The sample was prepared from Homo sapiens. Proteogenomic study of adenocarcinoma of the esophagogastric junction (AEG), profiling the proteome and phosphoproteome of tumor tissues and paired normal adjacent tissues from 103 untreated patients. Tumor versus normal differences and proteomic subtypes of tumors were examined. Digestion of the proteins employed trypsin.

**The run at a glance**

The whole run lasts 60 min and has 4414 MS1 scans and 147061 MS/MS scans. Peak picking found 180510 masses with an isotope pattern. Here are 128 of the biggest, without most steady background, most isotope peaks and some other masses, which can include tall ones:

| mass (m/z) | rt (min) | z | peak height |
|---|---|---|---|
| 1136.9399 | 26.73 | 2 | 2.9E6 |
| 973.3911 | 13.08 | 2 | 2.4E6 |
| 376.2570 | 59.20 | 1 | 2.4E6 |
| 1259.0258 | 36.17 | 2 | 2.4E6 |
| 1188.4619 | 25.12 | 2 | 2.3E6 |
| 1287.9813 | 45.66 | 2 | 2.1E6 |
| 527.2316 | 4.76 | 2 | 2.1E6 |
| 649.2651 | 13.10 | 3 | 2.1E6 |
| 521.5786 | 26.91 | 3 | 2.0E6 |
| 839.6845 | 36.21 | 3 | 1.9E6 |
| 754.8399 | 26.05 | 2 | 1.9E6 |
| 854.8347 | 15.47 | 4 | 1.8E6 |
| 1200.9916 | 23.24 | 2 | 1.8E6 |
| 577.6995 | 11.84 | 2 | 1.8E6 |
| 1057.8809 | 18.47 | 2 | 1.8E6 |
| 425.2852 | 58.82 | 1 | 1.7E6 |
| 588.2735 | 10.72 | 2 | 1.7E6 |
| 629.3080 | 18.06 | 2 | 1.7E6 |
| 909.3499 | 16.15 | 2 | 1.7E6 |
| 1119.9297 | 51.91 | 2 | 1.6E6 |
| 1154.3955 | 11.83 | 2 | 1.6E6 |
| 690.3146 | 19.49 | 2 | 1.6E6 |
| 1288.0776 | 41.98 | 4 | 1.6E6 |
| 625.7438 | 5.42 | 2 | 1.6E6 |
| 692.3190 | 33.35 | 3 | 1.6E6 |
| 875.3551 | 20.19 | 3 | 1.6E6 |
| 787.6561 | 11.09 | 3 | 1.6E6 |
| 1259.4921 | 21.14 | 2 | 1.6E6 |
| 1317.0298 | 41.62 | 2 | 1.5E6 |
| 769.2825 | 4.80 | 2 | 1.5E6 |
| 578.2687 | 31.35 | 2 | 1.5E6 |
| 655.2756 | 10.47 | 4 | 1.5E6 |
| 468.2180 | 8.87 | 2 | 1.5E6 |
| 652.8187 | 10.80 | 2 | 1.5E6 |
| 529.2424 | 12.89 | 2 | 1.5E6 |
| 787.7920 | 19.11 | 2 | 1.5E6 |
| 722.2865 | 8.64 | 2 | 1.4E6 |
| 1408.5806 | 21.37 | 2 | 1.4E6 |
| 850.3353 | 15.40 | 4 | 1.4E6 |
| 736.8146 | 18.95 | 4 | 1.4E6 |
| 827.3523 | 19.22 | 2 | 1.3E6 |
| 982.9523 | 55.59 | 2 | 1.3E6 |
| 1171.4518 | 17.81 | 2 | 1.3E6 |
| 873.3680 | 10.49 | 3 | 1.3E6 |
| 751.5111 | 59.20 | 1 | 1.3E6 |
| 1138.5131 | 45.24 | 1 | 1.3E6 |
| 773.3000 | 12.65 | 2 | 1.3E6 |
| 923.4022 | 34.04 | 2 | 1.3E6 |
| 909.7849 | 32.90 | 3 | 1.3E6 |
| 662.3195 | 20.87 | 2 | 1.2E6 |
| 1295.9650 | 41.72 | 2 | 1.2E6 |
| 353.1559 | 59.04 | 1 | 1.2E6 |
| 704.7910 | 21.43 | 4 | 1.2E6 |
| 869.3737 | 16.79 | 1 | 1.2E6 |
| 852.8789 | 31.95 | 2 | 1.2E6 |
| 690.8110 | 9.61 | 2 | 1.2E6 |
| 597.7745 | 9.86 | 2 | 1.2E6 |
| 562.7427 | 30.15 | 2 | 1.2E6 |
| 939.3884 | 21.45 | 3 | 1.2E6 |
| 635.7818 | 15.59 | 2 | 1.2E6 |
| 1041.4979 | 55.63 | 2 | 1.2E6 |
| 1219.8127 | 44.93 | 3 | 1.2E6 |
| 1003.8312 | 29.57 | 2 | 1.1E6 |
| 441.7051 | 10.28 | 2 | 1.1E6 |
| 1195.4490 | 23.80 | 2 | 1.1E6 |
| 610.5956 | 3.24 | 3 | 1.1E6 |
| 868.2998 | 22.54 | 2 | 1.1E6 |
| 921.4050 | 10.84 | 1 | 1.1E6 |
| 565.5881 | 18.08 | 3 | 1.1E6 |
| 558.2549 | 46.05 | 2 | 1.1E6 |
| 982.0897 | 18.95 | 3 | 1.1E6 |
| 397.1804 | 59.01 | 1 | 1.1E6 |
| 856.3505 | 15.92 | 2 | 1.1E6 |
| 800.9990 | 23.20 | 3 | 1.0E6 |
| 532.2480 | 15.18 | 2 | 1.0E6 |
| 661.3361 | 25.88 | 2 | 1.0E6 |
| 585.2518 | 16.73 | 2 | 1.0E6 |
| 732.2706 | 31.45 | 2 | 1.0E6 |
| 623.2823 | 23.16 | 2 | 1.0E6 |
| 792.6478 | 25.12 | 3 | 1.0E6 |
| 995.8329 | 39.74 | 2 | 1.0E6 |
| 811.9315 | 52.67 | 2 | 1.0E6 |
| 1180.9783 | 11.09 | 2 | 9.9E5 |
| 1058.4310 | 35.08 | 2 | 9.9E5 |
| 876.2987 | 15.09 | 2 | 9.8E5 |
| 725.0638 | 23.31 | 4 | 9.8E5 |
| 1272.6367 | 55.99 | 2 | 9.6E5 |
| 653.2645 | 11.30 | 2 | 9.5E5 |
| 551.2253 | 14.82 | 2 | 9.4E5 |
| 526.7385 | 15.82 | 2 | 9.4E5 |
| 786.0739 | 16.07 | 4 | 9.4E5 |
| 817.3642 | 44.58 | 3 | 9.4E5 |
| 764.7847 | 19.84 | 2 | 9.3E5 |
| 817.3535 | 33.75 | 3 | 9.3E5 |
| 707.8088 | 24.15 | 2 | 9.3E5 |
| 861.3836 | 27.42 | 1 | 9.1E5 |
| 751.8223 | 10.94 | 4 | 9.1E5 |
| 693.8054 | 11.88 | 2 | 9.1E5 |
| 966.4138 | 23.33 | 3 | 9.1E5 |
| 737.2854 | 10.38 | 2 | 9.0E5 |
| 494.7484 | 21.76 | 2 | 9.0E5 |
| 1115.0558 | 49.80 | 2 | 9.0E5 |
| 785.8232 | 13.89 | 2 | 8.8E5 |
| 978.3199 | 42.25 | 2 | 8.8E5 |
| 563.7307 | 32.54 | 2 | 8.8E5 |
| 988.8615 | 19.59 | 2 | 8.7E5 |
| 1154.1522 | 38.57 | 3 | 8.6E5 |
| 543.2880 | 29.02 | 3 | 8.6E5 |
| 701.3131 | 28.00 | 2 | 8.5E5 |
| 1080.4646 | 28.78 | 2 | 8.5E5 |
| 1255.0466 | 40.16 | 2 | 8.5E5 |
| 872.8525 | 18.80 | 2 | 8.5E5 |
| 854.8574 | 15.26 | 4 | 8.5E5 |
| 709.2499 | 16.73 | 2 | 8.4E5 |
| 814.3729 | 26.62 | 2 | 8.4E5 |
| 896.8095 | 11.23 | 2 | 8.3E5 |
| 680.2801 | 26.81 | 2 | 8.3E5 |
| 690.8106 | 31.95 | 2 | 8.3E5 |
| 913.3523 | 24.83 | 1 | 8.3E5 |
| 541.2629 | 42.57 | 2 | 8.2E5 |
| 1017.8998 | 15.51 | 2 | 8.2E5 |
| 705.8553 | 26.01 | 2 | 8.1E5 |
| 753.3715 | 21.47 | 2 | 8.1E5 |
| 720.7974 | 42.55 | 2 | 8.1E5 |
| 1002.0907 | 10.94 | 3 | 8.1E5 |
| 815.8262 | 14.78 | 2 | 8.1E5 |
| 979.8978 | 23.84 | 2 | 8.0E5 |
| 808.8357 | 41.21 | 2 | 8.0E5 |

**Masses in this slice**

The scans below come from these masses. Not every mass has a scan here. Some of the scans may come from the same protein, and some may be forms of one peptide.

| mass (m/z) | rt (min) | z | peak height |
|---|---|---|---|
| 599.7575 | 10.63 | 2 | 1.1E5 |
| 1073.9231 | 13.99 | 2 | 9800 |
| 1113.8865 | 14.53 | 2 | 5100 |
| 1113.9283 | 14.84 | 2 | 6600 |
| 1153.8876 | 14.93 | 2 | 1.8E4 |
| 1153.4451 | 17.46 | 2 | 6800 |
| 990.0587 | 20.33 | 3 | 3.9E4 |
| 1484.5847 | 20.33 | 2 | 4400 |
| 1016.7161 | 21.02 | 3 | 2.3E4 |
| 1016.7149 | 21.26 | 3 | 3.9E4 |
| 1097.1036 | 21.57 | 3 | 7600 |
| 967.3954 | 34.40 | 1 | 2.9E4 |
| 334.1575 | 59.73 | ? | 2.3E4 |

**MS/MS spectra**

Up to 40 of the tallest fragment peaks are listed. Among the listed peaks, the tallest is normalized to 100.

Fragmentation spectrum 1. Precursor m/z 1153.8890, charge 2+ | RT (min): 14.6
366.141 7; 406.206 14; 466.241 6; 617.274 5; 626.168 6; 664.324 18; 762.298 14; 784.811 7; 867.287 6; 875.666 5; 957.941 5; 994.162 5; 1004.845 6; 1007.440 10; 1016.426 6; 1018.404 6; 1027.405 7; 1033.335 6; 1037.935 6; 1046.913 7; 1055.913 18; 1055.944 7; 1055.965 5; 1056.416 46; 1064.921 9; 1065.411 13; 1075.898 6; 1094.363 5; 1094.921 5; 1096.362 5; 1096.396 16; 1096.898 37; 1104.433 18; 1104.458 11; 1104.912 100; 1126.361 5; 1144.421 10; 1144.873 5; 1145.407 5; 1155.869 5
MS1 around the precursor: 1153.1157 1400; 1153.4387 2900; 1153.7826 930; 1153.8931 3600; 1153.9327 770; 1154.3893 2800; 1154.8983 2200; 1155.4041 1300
Sequence: S[Phospho]DREETES[Phospho]S[Phospho]EGEEAAAGGGAK
P(correct): 0.30
Alternatives: S[Phospho]DREET[Phospho]ESS[Phospho]EGEEAAAGGGAK, probability 0.10; S[Phospho]DREET[Phospho]ES[Phospho]SEGEEAAAGGGAK, probability 0.05
The doubt is over which residue is modified.
From: Ceramide synthase 2 (CERS2, Q96G23), if the peptide is right
Fragment ions (best match):
ion	m/z
parent-98(2+)	1104.912
parent-18(2+)	1144.873

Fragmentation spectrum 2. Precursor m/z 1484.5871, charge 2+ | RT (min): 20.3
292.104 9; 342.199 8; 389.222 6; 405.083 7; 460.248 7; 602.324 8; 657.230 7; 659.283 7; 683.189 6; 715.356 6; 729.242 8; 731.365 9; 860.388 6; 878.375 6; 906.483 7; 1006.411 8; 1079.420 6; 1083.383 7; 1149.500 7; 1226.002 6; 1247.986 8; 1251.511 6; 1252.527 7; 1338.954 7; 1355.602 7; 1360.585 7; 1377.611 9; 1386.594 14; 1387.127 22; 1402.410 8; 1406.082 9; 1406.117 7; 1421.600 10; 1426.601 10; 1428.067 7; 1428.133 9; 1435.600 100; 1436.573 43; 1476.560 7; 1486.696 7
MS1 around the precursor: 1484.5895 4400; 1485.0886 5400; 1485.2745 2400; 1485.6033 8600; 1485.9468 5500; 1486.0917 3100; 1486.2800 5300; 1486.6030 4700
Sequence: LVEDERS[Phospho]DREETESS[Phospho]EGEEAAAGGGAK
P(correct): 0.20
Alternatives: LVEDERSDREETES[Phospho]S[Phospho]EGEEAAAGGGAK, probability 0.15; LVEDERS[Phospho]DREETES[Phospho]SEGEEAAAGGGAK, probability 0.15; LVEDERSDREET[Phospho]ESS[Phospho]EGEEAAAGGGAK, probability 0.05
The doubt is over which residue is modified.
From: Ceramide synthase 2 (CERS2, Q96G23), if the peptide is right
Fragment ions (best match):
ion	m/z
parent-98(2+)	1435.600
y9	731.365
y8	602.324
b3	342.199
y6	460.248

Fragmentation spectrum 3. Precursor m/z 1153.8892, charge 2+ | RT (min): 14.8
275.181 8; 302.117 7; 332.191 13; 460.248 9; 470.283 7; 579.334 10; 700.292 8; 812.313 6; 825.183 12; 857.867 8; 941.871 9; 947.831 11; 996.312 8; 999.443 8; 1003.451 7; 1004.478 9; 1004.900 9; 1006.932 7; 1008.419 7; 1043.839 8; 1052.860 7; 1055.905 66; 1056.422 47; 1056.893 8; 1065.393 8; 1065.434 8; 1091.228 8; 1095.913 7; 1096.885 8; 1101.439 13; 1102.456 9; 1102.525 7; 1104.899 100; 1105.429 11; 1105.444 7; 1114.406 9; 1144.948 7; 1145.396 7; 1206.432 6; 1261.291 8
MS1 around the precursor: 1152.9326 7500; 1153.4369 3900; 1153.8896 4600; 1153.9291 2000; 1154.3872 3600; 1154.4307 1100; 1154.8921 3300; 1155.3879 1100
Sequence: S[Phospho]DREETES[Phospho]S[Phospho]EGEEAAAGGGAK
P(correct): 0.40
Alternatives: SDREET[Phospho]ES[Phospho]S[Phospho]EGEEAAAGGGAK, probability 0.20
The doubt is over which residue is modified.
From: Ceramide synthase 2 (CERS2, Q96G23), if the peptide is right
Fragment ions (best match):
ion	m/z
parent-98(2+)	1104.899
y4	332.191
y6	460.248
b8-98	996.312
b6-98	700.292
b9	1261.291
parent-17(2+)	1145.396

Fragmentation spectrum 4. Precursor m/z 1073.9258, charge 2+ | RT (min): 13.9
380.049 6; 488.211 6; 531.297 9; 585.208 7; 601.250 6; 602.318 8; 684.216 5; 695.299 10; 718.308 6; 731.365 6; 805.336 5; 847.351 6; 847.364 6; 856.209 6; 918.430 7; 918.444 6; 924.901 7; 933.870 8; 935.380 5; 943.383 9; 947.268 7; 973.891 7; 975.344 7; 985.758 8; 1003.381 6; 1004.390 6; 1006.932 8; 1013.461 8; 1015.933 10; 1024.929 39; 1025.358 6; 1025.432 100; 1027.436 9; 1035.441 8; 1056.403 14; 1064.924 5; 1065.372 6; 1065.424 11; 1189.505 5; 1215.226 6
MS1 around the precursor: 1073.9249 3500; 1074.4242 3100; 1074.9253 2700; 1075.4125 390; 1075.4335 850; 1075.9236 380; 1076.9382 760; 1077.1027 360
Sequence: SDREETES[Phospho]SEGEEAAAGGGAK
P(correct): 0.45
Alternatives: SDREETESS[Phospho]EGEEAAAGGGAK, probability 0.40
The doubt is over which residue is modified.
From: Ceramide synthase 2 (CERS2, Q96G23)
Fragment ions (best match):
ion	m/z
parent-98(2+)	1024.929
parent-17(2+)	1065.424
y7	531.297
y8	602.318
b7	847.351
y9	731.365
b4	488.211
b6	718.308
b9-98	1003.381
b9-98 13C	1004.390
parent-18(2+)	1064.924

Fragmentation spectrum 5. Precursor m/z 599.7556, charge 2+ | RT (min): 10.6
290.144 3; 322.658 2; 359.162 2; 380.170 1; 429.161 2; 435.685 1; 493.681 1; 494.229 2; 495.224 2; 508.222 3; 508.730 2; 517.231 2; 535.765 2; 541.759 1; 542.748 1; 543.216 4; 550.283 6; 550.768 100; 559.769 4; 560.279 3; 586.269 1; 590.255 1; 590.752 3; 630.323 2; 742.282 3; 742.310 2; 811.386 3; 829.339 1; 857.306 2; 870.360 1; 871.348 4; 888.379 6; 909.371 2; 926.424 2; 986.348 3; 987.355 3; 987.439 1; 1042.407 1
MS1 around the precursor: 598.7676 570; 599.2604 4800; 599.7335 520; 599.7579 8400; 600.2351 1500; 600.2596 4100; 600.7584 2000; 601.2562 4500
Sequence: LVEDERS[Phospho]DR
P(correct): 0.99
From: Ceramide synthase 2 (CERS2, Q96G23)
Fragment ions:
ion	m/z
parent-98(2+)	550.768
y7-98	888.379
y8(2+)	543.216
b7-98	811.386
y5	742.282
y7 13C	987.355
parent-18(2+)	590.752
y2	290.144
y7	986.348
y8-98(2+)	494.229
y6	857.306
y5-98(2+)	322.658
y6(2+)	429.161
b8-98	926.424
b7	909.371
y3-98	359.162
y7(2+)	493.681
y6-98(2+)	380.170
y8-98	987.439
b5	586.269

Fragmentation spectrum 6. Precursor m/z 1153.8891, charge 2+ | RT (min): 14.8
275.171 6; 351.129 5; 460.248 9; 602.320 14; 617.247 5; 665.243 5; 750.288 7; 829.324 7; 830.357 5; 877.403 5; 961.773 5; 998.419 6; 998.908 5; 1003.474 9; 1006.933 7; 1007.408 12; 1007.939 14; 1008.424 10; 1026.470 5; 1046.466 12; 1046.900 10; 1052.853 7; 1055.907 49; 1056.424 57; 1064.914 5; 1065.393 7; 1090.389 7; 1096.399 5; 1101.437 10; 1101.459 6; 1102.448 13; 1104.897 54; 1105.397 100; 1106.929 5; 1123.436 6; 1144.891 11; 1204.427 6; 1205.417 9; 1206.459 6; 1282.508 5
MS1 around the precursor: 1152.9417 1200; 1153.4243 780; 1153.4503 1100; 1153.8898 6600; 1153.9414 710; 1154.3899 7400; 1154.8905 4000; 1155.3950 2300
Sequence: SDREET[Phospho]ES[Phospho]S[Phospho]EGEEAAAGGGAK
P(correct): 0.75
Alternatives: S[Phospho]DREETES[Phospho]S[Phospho]EGEEAAAGGGAK, probability 0.15
The doubt is over which residue is modified.
From: Ceramide synthase 2 (CERS2, Q96G23)
Fragment ions (best match):
ion	m/z
parent-98(2+) 13C	1105.397
parent-98(2+)	1104.897
y8	602.320
y12	1046.466
y6	460.248
y19(2+)	1052.853
b7-98	829.324
y3	275.171
b5	617.247

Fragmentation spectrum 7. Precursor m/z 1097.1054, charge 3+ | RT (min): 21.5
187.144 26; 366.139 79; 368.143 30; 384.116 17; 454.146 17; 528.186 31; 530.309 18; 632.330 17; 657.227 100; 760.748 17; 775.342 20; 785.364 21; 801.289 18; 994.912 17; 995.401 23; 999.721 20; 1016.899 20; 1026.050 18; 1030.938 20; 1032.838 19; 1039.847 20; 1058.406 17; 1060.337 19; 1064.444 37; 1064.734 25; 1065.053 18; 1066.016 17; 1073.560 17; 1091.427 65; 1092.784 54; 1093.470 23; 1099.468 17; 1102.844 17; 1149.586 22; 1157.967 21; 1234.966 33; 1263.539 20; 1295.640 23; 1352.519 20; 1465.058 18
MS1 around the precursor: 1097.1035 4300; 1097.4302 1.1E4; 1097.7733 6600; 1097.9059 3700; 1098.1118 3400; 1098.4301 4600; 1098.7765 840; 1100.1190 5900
Sequence: TIEENSFGSQTHEAASNSDSSHEGQEESS[Phospho]K
P(correct): 0.20
Alternatives: TIEENSFGSQTHEAASNSDSSHEGQEES[Phospho]SK, probability 0.20; TIEENSFGSQTHEAASNSDSS[Phospho]HEGQEESSK, probability 0.05
The doubt is over which residue is modified.
From: Golgin subfamily A member 5 (GOLGA5, Q8TBA6), if the peptide is right
Fragment ions (best match):
ion	m/z
parent-17(3+)	1091.427
parent-98(3+)	1064.444
y23(2+)	1234.966
a2	187.144
b10	1093.470
y27-17(2+)	1465.058
y3-17	384.116
b19-17(2+)	994.912
y10-98	1099.468

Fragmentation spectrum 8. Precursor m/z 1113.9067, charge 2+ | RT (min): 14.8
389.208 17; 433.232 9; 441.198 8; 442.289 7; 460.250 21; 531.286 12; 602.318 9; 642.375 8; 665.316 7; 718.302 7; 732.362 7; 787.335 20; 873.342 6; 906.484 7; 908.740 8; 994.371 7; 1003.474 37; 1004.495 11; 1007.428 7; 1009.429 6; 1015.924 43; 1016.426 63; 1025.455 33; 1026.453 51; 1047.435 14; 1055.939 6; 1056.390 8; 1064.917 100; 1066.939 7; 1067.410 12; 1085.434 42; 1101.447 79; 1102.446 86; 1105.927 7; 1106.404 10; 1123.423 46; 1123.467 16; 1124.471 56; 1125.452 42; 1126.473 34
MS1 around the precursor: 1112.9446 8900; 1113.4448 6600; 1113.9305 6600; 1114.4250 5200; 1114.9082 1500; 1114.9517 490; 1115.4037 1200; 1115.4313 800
Sequence: SDREETES[Phospho]S[Phospho]EGEEAAAGGGAK
P(correct): 0.40
Alternatives: S[Phospho]DREETES[Phospho]SEGEEAAAGGGAK, probability 0.20; S[Phospho]DREETESS[Phospho]EGEEAAAGGGAK, probability 0.15; S[Phospho]DREET[Phospho]ESSEGEEAAAGGGAK, probability 0.10
The doubt is over which residue is modified.
From: Ceramide synthase 2 (CERS2, Q96G23)
Fragment ions (best match):
ion	m/z
parent-98(2+)	1064.917
y6	460.250
y5	389.208
y7	531.286
y8	602.318
b6	718.302

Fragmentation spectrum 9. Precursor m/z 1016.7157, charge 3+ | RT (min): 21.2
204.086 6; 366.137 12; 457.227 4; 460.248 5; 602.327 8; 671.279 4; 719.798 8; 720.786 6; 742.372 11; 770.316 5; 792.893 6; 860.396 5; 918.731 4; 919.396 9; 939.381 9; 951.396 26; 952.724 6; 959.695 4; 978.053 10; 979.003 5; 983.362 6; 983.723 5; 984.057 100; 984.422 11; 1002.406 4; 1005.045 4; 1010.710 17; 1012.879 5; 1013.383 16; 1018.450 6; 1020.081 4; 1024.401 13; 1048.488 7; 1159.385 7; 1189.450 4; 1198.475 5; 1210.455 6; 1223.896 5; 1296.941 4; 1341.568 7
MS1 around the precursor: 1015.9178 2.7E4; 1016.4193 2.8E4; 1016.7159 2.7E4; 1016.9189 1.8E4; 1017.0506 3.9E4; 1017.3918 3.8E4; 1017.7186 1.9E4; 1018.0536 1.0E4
Sequence: LVEDERS[Phospho]DREETES[Phospho]S[Phospho]EGEEAAAGGGAK
P(correct): 0.75
Alternatives: LVEDERS[Phospho]DREET[Phospho]ESS[Phospho]EGEEAAAGGGAK, probability 0.05
The doubt is over which residue is modified.
From: Ceramide synthase 2 (CERS2, Q96G23), if the peptide is right
Fragment ions (best match):
ion	m/z
parent-98(3+)	984.057
parent-18(3+)	1010.710
b8	1024.401
b6	742.372
y8	602.327
b11(2+)	719.798
b18(2+)	1159.385
b20-98(2+)	1210.455
b19(2+)	1223.896
y19(2+)	1012.879
b12(2+)	770.316
y6	460.248
y10	860.396
b4	457.227

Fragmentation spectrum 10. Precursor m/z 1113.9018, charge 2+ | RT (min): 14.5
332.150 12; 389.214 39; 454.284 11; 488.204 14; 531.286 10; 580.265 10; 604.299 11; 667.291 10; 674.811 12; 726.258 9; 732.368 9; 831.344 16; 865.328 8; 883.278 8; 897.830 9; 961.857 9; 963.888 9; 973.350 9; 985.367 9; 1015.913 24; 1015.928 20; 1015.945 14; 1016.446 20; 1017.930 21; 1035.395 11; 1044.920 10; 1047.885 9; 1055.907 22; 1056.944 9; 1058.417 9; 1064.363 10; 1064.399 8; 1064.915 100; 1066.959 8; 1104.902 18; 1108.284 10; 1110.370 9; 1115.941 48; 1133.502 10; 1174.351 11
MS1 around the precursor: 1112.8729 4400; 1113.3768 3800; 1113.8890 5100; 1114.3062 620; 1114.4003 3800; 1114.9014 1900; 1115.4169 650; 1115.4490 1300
Sequence: S[Phospho]DREETES[Phospho]SEGEEAAAGGGAK
P(correct): 0.20
Alternatives: SDREET[Phospho]ES[Phospho]SEGEEAAAGGGAK, probability 0.15; SDREETES[Phospho]S[Phospho]EGEEAAAGGGAK, probability 0.10; S[Phospho]DREET[Phospho]ESSEGEEAAAGGGAK, probability 0.10
The doubt is over which residue is modified.
From: Ceramide synthase 2 (CERS2, Q96G23), if the peptide is right
Fragment ions (best match):
ion	m/z
parent-98(2+)	1064.915
y5	389.214
parent-18(2+)	1104.902
y7	531.286
y13	1133.502
y19-18(2+)	963.888

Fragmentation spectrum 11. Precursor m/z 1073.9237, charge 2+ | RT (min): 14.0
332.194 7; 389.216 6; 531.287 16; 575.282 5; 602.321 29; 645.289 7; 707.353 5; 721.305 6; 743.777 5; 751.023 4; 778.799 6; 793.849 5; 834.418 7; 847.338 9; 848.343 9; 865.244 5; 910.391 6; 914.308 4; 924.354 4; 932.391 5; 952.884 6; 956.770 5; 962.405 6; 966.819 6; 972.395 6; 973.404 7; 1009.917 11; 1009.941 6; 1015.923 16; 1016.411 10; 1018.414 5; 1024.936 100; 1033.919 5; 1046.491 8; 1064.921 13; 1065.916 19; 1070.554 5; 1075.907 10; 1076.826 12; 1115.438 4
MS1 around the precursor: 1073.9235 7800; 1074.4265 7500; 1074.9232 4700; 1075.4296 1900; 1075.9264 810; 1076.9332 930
Sequence: SDREETESS[Phospho]EGEEAAAGGGAK
P(correct): 0.50
Alternatives: SDREETES[Phospho]SEGEEAAAGGGAK, probability 0.30; S[Phospho]DREETESSEGEEAAAGGGAK, probability 0.05
The doubt is over which residue is modified.
From: Ceramide synthase 2 (CERS2, Q96G23)
Fragment ions (best match):
ion	m/z
parent-98(2+)	1024.936
y8	602.321
y7	531.287
parent-18(2+)	1064.921
b7 13C	848.343
b7	847.338
y12	1046.491
y4	332.194
y5	389.216

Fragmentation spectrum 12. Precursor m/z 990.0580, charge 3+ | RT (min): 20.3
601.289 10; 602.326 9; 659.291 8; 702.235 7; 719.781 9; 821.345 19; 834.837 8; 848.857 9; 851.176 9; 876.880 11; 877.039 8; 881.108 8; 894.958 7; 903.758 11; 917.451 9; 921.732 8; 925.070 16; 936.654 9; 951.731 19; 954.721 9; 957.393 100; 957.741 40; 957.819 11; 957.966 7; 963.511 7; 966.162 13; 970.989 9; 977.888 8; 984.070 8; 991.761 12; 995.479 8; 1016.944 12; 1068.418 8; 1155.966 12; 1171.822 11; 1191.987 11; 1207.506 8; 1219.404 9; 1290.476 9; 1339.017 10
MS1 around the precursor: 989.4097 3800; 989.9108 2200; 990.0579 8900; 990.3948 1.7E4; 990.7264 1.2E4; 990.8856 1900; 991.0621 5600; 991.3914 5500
Sequence: LVEDERS[Phospho]DREETESS[Phospho]EGEEAAAGGGAK
P(correct): 0.20
Alternatives: LVEDERS[Phospho]DREETES[Phospho]SEGEEAAAGGGAK, probability 0.15; LVEDERSDREETES[Phospho]S[Phospho]EGEEAAAGGGAK, probability 0.10; LVEDERSDREET[Phospho]ESS[Phospho]EGEEAAAGGGAK, probability 0.05
The doubt is over which residue is modified.
From: Ceramide synthase 2 (CERS2, Q96G23), if the peptide is right
Fragment ions (best match):
ion	m/z
parent-98(3+)	957.393
b24-17(2+)	1339.017
y8	602.326
b22(2+)	1290.476
b13(2+)	834.837
y23-98(2+)	1207.506
parent-18(3+)	984.070

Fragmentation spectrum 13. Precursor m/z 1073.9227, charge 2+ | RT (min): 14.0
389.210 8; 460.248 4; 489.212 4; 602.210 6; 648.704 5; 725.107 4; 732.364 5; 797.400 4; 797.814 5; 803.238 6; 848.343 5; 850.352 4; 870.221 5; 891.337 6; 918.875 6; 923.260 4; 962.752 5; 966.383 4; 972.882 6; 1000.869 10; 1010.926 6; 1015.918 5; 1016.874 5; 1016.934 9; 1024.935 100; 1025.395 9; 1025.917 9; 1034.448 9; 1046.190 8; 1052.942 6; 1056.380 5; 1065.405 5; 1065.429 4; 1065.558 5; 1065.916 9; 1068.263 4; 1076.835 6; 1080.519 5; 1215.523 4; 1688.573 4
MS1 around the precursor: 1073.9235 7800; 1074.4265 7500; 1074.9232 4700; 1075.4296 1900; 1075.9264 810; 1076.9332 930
Sequence: S[Phospho]DREETESSEGEEAAAGGGAK
P(correct): 0.20
Alternatives: SDREETES[Phospho]SEGEEAAAGGGAK, probability 0.15; SDREETESS[Phospho]EGEEAAAGGGAK, probability 0.15; SDREET[Phospho]ESSEGEEAAAGGGAK, probability 0.05
The doubt is over which residue is modified.
From: Ceramide synthase 2 (CERS2, Q96G23), if the peptide is right
Fragment ions (best match):
ion	m/z
parent-98(2+)	1024.935
b20(2+)	1000.869
parent-17(2+) 13C	1065.916
y5	389.210
parent-17(2+)	1065.405
y6	460.248

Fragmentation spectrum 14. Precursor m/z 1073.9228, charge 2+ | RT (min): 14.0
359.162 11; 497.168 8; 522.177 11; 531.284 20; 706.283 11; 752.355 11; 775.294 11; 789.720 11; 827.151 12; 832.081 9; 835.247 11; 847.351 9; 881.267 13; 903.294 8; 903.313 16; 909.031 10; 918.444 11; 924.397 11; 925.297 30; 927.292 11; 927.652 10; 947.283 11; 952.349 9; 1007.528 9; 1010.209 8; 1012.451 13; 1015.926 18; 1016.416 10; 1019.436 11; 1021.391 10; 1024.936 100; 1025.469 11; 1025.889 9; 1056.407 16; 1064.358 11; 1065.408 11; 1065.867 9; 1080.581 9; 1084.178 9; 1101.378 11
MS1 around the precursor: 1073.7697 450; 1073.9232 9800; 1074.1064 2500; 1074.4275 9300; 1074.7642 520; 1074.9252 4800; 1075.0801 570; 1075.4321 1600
Sequence: SDREETESS[Phospho]EGEEAAAGGGAK
P(correct): 0.30
Alternatives: SDREETES[Phospho]SEGEEAAAGGGAK, probability 0.20; S[Phospho]DREETESSEGEEAAAGGGAK, probability 0.05
The doubt is over which residue is modified.
From: Ceramide synthase 2 (CERS2, Q96G23), if the peptide is right
Fragment ions (best match):
ion	m/z
parent-98(2+)	1024.936
y7	531.284
b3	359.162
y15-18(2+)	706.283
b9	1101.378
parent-17(2+)	1065.408
y20-18(2+)	1021.391
b7	847.351

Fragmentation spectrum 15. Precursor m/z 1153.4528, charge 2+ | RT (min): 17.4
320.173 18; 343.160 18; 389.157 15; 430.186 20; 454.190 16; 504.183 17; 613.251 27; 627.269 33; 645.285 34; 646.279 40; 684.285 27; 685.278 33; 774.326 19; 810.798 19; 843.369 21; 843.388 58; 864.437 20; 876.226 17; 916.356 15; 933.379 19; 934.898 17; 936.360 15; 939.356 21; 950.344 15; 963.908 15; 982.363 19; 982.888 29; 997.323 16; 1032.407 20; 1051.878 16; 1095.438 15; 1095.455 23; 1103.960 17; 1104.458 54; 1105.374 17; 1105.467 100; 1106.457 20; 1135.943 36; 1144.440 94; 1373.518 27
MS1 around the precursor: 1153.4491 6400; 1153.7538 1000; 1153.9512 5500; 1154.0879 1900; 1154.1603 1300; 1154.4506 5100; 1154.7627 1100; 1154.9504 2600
Sequence: ENVSSNAAC[Carbamidomethyl]PDHT[Phospho]PTPNDDGK
P(correct): 0.90
From: Golgin subfamily A member 5 (GOLGA5, Q8TBA6)
Fragment ions:
ion	m/z
parent-18(2+)	1144.440
y8	843.388
parent-98(2+)	1104.458
y6	645.285
y6-18	627.269
b7-17	685.278
b7-18	684.285
b6-18	613.251
y12	1373.518
b4	430.186
b9	933.379
y18(2+)	982.363
b3	343.160
b19(2+)	1051.878
b9-17	916.356

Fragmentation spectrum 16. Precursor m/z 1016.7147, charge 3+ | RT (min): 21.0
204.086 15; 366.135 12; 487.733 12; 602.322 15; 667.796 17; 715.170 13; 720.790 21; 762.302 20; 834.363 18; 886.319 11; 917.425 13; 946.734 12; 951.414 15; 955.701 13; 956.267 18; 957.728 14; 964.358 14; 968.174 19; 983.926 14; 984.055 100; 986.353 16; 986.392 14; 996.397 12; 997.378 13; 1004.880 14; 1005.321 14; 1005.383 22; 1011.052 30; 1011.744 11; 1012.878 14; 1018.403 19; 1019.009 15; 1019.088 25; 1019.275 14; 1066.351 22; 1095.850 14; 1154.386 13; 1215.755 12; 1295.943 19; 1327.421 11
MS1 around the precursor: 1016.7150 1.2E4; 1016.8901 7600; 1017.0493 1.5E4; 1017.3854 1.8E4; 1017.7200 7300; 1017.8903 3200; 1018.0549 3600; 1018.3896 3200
Sequence: LVEDERS[Phospho]DREETES[Phospho]S[Phospho]EGEEAAAGGGAK
P(correct): 0.15
Alternatives: LVEDERS[Phospho]DREET[Phospho]ES[Phospho]SEGEEAAAGGGAK, probability 0.05; LVEDERS[Phospho]DREET[Phospho]ESS[Phospho]EGEEAAAGGGAK, probability 0.05
The doubt is over which residue is modified.
From: Ceramide synthase 2 (CERS2, Q96G23), if the peptide is right
Fragment ions (best match):
ion	m/z
parent-98(3+)	984.055
parent-17(3+)	1011.052
b16(2+)	1066.351
y8	602.322
y19(2+)	1012.878
y11	917.425

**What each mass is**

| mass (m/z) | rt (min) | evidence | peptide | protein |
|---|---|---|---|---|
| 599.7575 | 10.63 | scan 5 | LVEDERS[Phospho]DR | CERS2 |
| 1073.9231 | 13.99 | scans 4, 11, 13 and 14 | SDREETESS[Phospho]EGEEAAAGGGAK (site uncertain) | CERS2 |
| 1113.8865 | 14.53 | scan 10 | S[Phospho]DREETES[Phospho]SEGEEAAAGGGAK (only a guess) | CERS2, if the peptide is right |
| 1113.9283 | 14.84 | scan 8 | SDREETES[Phospho]S[Phospho]EGEEAAAGGGAK (site uncertain) | CERS2 |
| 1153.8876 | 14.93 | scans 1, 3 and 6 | SDREET[Phospho]ES[Phospho]S[Phospho]EGEEAAAGGGAK (site uncertain) | CERS2 |
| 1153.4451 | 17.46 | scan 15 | ENVSSNAAC[Carbamidomethyl]PDHT[Phospho]PTPNDDGK | GOLGA5 |
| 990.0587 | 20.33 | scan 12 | LVEDERS[Phospho]DREETESS[Phospho]EGEEAAAGGGAK (only a guess) | CERS2, if the peptide is right |
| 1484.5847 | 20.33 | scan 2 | LVEDERS[Phospho]DREETESS[Phospho]EGEEAAAGGGAK (only a guess) | CERS2, if the peptide is right |
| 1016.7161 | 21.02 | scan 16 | LVEDERS[Phospho]DREETES[Phospho]S[Phospho]EGEEAAAGGGAK (only a guess) | CERS2, if the peptide is right |
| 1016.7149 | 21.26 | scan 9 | LVEDERS[Phospho]DREETES[Phospho]S[Phospho]EGEEAAAGGGAK (uncertain) | CERS2, if the peptide is right |
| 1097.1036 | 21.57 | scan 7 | TIEENSFGSQTHEAASNSDSSHEGQEESS[Phospho]K (only a guess) | GOLGA5, if the peptide is right |
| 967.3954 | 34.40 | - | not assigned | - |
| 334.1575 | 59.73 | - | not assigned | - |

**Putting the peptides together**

- Scans 4, 5, 6, 8 and 11: 2 peptides of Ceramide synthase 2 (CERS2, Q96G23). These scans cover residues 335-361 of its 380 residues. Scans 1, 2, 3, 9, 10, 12, 13, 14 and 16 may belong here too.